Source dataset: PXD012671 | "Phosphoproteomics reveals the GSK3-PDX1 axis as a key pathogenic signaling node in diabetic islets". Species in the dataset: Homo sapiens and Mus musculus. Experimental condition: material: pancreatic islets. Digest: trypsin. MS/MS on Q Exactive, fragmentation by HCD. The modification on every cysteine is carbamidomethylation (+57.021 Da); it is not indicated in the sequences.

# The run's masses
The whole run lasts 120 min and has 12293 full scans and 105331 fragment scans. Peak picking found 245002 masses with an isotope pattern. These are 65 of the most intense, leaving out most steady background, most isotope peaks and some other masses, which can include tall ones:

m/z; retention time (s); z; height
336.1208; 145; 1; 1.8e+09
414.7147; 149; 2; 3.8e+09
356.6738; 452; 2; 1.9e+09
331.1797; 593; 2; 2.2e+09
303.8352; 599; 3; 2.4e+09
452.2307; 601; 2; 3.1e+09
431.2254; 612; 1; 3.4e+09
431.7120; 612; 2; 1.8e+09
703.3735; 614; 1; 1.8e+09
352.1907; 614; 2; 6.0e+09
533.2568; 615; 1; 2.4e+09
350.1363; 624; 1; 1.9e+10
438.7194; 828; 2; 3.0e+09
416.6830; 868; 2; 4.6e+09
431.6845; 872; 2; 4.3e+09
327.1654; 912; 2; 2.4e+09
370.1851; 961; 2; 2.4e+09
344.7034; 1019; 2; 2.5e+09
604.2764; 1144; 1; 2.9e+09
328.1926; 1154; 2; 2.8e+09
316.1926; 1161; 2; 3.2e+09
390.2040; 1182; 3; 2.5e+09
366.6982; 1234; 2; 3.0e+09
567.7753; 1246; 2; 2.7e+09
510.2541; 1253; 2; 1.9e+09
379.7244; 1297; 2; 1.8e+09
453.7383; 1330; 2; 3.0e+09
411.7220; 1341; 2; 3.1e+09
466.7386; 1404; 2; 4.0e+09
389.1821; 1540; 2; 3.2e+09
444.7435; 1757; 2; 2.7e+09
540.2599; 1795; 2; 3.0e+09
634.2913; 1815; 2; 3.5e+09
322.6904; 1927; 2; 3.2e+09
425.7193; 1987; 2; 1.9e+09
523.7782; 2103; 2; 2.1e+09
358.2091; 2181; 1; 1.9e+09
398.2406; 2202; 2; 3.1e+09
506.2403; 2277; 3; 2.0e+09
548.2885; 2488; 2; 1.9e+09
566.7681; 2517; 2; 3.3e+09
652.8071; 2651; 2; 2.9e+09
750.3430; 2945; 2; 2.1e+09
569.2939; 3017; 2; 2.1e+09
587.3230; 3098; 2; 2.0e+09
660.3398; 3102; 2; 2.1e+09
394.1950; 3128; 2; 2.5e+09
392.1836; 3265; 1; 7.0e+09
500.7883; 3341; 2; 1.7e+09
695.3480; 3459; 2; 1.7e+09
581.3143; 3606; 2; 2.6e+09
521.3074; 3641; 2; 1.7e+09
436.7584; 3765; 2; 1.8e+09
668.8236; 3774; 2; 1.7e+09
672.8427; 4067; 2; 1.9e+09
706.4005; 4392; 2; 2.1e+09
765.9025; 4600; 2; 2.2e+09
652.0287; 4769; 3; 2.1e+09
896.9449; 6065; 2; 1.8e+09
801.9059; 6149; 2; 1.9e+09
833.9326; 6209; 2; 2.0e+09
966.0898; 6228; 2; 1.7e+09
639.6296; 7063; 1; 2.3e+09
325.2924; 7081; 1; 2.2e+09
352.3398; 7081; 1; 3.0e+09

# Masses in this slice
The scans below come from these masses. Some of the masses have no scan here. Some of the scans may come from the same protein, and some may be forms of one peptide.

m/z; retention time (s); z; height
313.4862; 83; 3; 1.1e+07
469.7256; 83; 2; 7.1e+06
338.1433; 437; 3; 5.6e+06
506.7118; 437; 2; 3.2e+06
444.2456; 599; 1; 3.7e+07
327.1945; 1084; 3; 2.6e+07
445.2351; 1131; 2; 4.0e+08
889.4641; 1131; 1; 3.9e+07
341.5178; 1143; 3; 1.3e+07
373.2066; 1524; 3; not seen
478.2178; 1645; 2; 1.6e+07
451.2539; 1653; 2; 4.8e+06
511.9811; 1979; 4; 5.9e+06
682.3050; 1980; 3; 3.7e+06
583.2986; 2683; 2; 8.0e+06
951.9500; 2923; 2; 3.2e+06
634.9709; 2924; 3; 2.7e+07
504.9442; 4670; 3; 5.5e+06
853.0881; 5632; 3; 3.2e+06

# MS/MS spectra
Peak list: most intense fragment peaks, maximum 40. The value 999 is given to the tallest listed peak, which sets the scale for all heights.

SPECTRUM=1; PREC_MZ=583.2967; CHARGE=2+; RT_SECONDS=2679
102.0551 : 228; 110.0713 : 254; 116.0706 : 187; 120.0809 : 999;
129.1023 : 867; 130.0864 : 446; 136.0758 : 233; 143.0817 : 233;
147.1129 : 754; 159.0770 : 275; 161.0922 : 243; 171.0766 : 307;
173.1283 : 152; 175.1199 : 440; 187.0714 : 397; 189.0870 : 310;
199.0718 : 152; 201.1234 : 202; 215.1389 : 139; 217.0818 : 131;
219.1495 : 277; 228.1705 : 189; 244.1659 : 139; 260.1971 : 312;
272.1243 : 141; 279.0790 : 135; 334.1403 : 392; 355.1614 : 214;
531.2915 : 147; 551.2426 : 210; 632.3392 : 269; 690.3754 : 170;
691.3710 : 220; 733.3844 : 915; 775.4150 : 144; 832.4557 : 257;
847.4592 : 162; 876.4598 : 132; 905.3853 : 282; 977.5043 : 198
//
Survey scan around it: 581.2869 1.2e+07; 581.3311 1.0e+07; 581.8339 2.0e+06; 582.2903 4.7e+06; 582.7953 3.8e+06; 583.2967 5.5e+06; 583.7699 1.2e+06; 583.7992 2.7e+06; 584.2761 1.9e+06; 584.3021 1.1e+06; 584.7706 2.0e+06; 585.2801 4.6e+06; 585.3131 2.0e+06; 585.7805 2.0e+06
Proposed peptides:
1. GEFVTTVQQ(+0.98)R - 0.60
2. GEFVTTVQ(+0.98)QR - 0.35
These differ only in where the modification sits.
Source protein: Malate dehydrogenase, cytoplasmic (MDH1, P40925)
Peak assignments, taking the likeliest candidate:
102.0551 imm(E)
120.0809 imm(F)
159.0770 a2
175.1199 y1
187.0714 b2
334.1403 b3
531.2915 y4
632.3392 y5
733.3844 y6
832.4557 y7

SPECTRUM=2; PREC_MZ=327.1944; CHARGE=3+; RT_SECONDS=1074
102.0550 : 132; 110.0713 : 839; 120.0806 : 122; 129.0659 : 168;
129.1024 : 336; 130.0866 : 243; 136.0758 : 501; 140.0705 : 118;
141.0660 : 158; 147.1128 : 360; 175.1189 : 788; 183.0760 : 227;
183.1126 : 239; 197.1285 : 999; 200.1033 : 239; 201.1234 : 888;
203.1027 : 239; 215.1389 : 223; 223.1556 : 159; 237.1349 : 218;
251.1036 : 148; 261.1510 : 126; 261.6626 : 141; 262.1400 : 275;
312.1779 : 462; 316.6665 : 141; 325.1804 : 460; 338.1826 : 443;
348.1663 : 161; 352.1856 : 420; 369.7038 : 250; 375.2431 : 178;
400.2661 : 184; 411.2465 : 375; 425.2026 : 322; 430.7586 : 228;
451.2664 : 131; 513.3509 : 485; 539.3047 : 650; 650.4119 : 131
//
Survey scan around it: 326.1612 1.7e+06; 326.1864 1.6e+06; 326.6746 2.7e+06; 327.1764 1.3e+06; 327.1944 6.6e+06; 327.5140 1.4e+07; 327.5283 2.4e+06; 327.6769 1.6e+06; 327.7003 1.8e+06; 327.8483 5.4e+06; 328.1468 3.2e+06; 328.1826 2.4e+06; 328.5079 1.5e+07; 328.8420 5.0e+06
Proposed peptides:
1. TEVHIRPK - 0.99
Source protein: Cytosol aminopeptidase (LAP3, P28838)
Peak assignments:
102.0550 imm(E)
110.0713 imm(H)
129.1024 y1-H2O
130.0866 y1-NH3
147.1128 y1
203.1027 a2
375.2431 y6²⁺
400.2661 y3
430.7586 y7-H2O²⁺
513.3509 y4
650.4119 y5

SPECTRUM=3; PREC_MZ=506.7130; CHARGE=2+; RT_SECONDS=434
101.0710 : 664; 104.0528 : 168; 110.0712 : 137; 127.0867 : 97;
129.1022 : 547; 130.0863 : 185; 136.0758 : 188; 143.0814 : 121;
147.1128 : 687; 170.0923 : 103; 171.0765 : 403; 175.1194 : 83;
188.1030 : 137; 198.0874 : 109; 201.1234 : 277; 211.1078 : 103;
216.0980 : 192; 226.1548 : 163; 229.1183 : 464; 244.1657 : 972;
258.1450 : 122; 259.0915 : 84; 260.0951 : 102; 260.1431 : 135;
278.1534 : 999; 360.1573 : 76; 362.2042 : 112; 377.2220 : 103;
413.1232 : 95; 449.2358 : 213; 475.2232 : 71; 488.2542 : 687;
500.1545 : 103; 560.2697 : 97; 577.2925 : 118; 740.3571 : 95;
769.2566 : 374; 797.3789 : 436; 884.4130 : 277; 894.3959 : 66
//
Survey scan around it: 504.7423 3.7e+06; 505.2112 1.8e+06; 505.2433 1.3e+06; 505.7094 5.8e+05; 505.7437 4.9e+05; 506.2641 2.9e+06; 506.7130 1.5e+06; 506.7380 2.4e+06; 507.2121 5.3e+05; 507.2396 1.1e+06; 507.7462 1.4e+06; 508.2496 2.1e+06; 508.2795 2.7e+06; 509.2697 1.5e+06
Proposed peptides:
1. GPDSHCDPK - 0.90
Source protein: Proton-coupled zinc antiporter SLC30A2 (SLC30A2, Q9BRI3)
Peak assignments:
110.0712 imm(H)
127.0867 a2
129.1022 y1-H2O
130.0863 y1-NH3
147.1128 y1
226.1548 y2-H2O
244.1657 y2
413.1232 int(HCD)
500.1545 int(DSHC)
769.2566 b7

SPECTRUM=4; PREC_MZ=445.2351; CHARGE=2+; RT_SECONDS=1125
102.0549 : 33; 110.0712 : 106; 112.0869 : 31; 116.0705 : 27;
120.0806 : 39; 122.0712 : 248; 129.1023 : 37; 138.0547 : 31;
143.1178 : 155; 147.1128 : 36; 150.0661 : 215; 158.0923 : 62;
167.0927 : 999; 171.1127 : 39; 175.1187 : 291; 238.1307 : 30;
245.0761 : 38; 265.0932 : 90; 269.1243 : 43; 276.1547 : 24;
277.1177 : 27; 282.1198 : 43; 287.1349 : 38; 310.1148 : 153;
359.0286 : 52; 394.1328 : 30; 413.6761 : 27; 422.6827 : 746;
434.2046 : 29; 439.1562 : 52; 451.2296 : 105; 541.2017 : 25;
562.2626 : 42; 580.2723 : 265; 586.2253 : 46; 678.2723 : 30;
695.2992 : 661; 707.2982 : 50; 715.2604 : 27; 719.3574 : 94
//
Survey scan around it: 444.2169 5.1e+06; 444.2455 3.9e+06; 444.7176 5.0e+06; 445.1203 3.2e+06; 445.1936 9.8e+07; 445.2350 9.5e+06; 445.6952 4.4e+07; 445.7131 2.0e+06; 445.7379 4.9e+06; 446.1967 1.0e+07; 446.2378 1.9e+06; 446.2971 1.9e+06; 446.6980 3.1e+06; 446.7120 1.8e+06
Proposed peptides:
1. AVDQSIEK - 0.90
Source protein: Lysosome membrane protein 2 (SCARB2, Q14108)
Peak assignments:
102.0549 imm(E)
129.1023 y1-H2O
143.1178 a2
147.1128 y1
171.1127 b2
276.1547 y2
719.3574 y6

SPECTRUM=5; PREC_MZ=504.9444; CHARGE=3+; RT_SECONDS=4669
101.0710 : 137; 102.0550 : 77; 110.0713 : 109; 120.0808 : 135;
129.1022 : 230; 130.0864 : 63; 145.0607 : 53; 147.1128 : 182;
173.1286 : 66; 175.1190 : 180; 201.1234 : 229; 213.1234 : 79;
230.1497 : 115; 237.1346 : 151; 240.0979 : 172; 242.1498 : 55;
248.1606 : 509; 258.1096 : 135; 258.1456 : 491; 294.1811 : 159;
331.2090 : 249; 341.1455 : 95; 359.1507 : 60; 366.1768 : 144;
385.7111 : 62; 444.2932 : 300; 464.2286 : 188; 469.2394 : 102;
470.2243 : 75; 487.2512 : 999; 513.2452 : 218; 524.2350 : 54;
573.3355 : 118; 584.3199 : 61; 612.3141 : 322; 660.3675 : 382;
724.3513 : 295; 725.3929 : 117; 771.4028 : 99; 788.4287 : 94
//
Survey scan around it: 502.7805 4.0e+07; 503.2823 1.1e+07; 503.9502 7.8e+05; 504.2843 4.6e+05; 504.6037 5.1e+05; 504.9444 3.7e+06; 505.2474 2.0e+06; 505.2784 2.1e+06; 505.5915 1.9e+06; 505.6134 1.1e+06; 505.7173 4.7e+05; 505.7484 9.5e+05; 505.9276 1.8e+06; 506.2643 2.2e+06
Proposed peptides:
1. VHEFVLQSELGVR - 0.99
Source protein: Leucine--tRNA ligase, mitochondrial (LARS2, Q15031)
Peak assignments:
101.0710 imm(Q)
102.0550 imm(E)
110.0713 imm(H)
120.0808 imm(F)
175.1190 y1
237.1346 b2
331.2090 y3
366.1768 b3
385.7111 y7-H2O²⁺
444.2932 y4
513.2452 b4
573.3355 y5
584.3199 a5
612.3141 b5
660.3675 y6
725.3929 b6
771.4028 y7-NH3
788.4287 y7

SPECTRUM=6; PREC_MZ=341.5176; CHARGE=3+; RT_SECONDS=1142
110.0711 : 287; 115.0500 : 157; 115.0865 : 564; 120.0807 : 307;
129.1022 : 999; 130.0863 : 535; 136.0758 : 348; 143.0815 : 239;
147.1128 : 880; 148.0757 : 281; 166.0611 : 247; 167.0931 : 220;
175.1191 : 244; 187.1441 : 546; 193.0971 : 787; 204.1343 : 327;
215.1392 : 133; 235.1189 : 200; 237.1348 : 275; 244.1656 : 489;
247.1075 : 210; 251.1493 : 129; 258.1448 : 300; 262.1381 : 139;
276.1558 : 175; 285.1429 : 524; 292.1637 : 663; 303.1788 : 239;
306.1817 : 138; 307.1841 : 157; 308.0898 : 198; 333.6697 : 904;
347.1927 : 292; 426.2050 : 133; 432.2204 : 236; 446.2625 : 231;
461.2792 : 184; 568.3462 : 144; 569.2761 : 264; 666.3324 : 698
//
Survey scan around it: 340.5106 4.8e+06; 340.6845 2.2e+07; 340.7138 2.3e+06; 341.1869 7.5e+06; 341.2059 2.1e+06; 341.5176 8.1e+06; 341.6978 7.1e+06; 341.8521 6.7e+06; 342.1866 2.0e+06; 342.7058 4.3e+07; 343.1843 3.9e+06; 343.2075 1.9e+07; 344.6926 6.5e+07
Proposed peptides:
1. AATLPHEQR - 0.99
Source protein: Alpha- and gamma-adaptin-binding protein p34 (AAGAB, Q6PD74)
Peak assignments:
110.0711 imm(H)
115.0865 a2
143.0815 b2
175.1191 y1
285.1429 y4²⁺
303.1788 y2
333.6697 y5²⁺
432.2204 y3
569.2761 y4
666.3324 y5

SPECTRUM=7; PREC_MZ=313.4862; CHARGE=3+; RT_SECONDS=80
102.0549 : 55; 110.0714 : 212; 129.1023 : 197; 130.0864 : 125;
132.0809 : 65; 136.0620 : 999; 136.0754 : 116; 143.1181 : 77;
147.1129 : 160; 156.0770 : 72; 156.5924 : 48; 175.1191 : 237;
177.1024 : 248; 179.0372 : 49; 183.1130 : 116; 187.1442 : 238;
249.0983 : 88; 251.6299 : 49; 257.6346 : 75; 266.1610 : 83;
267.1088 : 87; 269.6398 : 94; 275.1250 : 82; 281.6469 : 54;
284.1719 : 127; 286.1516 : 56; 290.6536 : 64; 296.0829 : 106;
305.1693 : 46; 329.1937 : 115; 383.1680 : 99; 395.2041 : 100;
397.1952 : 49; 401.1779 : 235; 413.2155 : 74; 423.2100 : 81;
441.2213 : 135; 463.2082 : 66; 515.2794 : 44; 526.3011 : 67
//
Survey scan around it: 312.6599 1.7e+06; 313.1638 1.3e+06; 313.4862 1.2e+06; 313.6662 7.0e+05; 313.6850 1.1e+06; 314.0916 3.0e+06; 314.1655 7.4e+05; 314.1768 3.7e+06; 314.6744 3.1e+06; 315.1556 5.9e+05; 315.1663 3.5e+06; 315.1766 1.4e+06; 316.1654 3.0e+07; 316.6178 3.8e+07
Proposed peptides:
1. ERDPEHR - 0.98
Source protein: Vitamin K epoxide reductase complex subunit 1-like protein 1 (VKORC1L1, Q8N0U8)
Peak assignments:
102.0549 a1
110.0714 imm(H)
156.5924 y2²⁺
175.1191 y1
269.6398 y4²⁺
286.1516 b2
383.1680 b3-H2O
401.1779 b3
423.2100 y3-H2O
441.2213 y3

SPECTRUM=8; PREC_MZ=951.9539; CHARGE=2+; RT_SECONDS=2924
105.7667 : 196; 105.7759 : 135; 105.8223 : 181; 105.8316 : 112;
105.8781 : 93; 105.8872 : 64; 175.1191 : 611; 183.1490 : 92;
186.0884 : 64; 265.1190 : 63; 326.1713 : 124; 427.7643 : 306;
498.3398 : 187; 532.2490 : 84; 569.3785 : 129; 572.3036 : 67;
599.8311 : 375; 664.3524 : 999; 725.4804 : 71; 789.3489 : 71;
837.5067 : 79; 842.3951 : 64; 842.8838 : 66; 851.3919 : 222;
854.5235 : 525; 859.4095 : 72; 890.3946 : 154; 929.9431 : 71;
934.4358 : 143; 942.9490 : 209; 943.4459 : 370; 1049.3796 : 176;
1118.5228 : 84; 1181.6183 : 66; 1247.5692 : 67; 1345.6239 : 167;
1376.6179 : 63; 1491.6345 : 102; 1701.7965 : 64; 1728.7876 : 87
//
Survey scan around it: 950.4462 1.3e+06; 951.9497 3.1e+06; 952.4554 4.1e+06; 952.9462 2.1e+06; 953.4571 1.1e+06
Proposed peptides:
1. GQGSMDEGTADERAPLIR - 0.90
Source protein: Lysosome membrane protein 2 (SCARB2, Q14108)
Peak assignments:
175.1191 y1
186.0884 b2
498.3398 y4
569.3785 y5
599.8311 y11²⁺
664.3524 y12²⁺
725.4804 y6
854.5235 y7
859.4095 y16²⁺
942.9490 p-H2O²⁺
943.4459 p-NH3²⁺
1049.3796 b11
1181.6183 y11-NH3
1728.7876 b17

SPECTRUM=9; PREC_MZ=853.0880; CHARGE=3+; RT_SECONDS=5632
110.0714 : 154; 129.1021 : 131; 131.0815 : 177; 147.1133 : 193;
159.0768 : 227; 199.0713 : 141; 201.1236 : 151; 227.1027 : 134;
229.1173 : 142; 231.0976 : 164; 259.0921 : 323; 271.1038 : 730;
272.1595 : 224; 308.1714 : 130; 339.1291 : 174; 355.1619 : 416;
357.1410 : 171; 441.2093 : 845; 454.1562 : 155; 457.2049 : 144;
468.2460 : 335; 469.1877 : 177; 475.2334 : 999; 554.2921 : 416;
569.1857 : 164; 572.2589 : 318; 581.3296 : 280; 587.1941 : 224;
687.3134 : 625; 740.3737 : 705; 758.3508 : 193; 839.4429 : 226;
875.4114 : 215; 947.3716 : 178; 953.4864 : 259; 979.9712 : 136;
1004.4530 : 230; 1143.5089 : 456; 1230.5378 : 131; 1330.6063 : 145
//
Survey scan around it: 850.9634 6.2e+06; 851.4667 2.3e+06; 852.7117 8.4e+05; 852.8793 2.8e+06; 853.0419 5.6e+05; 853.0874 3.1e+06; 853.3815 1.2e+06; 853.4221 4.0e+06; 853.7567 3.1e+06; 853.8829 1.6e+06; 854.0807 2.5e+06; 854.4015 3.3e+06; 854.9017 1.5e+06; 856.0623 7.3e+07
Proposed peptides:
1. SAIPEQIISSTLSSPSSNAPDPCAK - 0.90
Source protein: Nuclear envelope pore membrane protein POM 121C (POM121C, A8CG34) (or a close relative)
Peak assignments:
129.1021 y1-H2O
131.0815 a2
147.1133 y1
159.0768 b2
201.1236 y2-NH3
272.1595 b3
355.1619 int(PEQ)
457.2049 int(PSSNA)
468.2460 int(IPEQ)
475.2334 y4
572.2589 y11²⁺
581.3296 int(PEQII)
687.3134 y6
758.3508 y7
1143.5089 y11
1230.5378 y12

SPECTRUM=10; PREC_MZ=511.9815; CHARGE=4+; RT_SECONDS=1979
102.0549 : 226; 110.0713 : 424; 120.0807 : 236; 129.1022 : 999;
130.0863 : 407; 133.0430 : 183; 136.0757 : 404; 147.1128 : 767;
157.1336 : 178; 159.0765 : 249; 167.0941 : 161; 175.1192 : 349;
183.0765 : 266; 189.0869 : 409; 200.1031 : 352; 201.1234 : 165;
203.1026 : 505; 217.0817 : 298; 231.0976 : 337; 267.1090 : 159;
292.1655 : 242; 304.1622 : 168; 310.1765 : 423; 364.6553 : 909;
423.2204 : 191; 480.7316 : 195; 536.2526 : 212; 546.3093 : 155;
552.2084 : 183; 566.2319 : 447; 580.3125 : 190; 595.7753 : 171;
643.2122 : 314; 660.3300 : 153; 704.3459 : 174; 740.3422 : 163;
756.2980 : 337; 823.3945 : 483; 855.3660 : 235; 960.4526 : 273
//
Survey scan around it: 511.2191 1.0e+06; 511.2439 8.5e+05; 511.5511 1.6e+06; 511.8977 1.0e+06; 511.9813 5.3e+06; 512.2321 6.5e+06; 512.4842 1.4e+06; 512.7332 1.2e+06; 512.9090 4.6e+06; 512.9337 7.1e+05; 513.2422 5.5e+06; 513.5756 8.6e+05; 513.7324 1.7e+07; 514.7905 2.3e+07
Proposed peptides:
1. SEEHCIVTEDGNQHVYK - 0.99
Source protein: Pyridine nucleotide-disulfide oxidoreductase domain-containing protein 1 (PYROXD1, Q8WU10)
Peak assignments:
102.0549 imm(E)
110.0713 imm(H)
129.1022 y1-H2O
130.0863 y1-NH3
133.0430 imm(C(cam))
136.0757 imm(Y)
147.1128 y1
189.0869 a2
201.1234 int(VT)
203.1026 int(TE-CO)
217.0817 b2
231.0976 int(TE)
267.1090 int(EH)
292.1655 y2-H2O
310.1765 y2
423.2204 y7²⁺
480.7316 y8²⁺
595.7753 y10²⁺
643.2122 b5
756.2980 b6
855.3660 b7
960.4526 y8

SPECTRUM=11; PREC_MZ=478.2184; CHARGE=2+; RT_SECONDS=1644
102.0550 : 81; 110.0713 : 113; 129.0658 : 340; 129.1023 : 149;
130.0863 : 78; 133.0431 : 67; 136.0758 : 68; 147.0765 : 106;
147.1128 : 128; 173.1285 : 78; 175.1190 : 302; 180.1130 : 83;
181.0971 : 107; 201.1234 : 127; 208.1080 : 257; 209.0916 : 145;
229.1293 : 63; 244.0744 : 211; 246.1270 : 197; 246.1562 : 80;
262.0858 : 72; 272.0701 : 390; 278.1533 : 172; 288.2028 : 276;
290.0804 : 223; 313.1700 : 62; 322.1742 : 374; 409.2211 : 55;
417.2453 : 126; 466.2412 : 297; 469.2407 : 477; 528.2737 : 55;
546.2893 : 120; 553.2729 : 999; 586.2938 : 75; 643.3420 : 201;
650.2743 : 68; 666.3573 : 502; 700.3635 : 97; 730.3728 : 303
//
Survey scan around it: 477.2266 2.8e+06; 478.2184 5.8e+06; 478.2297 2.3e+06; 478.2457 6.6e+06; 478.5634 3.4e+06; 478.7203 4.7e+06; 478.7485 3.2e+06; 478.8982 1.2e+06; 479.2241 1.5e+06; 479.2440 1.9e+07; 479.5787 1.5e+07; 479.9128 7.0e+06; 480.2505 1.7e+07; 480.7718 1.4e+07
Proposed peptides:
1. ECISGYAR - 0.99
Source protein: Protein disulfide isomerase CRELD2 (CRELD2, Q6UXH1)
Peak assignments:
102.0550 a1
133.0431 imm(C(cam))
136.0758 imm(Y)
173.1285 int(IS-CO)
175.1190 y1
201.1234 int(IS)
229.1293 y2-NH3
246.1562 y2
262.0858 a2
272.0701 b2-H2O
290.0804 b2
409.2211 y3
466.2412 y4
553.2729 y5
666.3573 y6

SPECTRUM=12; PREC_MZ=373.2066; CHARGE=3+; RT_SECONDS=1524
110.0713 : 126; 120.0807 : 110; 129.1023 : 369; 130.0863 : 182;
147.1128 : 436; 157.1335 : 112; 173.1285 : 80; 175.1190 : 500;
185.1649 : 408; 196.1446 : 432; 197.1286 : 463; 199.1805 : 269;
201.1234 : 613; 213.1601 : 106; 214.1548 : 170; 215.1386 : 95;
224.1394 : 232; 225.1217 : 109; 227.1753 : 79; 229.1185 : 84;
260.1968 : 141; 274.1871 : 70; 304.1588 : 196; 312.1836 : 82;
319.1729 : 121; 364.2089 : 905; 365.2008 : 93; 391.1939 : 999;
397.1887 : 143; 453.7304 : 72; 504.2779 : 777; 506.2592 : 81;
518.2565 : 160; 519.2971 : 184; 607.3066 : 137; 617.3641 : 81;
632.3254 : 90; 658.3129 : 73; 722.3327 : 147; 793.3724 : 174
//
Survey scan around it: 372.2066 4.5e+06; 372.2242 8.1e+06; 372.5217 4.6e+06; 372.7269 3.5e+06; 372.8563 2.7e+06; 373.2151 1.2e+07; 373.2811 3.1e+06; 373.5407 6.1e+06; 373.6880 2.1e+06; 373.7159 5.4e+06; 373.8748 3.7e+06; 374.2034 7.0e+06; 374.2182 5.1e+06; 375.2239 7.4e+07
Proposed peptides: no confident match

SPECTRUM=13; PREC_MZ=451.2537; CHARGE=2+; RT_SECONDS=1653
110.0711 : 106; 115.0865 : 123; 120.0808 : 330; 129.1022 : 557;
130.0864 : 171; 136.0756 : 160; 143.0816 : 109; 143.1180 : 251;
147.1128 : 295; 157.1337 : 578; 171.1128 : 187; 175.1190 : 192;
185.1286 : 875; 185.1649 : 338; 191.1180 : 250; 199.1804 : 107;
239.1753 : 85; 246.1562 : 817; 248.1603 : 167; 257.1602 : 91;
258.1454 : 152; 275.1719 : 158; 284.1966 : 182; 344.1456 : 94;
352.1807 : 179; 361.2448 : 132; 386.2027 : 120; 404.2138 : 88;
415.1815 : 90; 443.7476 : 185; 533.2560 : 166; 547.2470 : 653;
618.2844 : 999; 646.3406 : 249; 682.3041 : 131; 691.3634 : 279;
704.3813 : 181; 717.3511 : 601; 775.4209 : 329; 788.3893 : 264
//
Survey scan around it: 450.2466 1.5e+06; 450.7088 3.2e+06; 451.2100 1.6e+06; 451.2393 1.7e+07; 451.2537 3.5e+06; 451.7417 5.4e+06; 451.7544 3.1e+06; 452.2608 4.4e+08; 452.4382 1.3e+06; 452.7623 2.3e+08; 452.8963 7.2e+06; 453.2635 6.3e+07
Proposed peptides:
1. AAIIEEQK - 0.90
Source protein: Coiled-coil domain-containing protein 91 (CCDC91, Q7Z6B0)
Peak assignments:
115.0865 a2
129.1022 y1-H2O
130.0864 y1-NH3
143.0816 b2
147.1128 y1
257.1602 y2-H2O
258.1454 y2-NH3
275.1719 y2
386.2027 y3-H2O
404.2138 y3
533.2560 y4
646.3406 y5

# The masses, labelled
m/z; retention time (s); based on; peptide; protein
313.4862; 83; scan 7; ERDPEHR; VKORC1L1
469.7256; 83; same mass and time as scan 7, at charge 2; ERDPEHR; VKORC1L1
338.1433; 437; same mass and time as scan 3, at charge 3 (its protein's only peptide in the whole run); GPDSHCDPK; SLC30A2 (rests on one peptide)
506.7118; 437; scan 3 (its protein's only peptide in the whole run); GPDSHCDPK; SLC30A2 (rests on one peptide)
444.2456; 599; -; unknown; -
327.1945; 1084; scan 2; TEVHIRPK; LAP3
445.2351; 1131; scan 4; AVDQSIEK; SCARB2
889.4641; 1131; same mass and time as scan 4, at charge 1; AVDQSIEK; SCARB2
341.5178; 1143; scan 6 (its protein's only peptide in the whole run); AATLPHEQR; AAGAB (rests on one peptide)
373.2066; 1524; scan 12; unknown; -
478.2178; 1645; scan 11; ECISGYAR; CRELD2
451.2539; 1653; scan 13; AAIIEEQK; CCDC91
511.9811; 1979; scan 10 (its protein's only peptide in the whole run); SEEHCIVTEDGNQHVYK; PYROXD1 (rests on one peptide)
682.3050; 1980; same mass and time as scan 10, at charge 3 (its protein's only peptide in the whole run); SEEHCIVTEDGNQHVYK; PYROXD1 (rests on one peptide)
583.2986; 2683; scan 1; GEFVTTVQQ(+0.98)R (site uncertain); MDH1
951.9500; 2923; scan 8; GQGSMDEGTADERAPLIR; SCARB2
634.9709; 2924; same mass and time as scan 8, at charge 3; GQGSMDEGTADERAPLIR; SCARB2
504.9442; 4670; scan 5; VHEFVLQSELGVR; LARS2
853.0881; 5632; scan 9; SAIPEQIISSTLSSPSSNAPDPCAK; POM121C (or a close relative)

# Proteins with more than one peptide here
- Scans 4 and 8: 2 peptides of Lysosome membrane protein 2 (SCARB2, Q14108). These scans cover residues 32-39 and 460-477 of its 478 residues.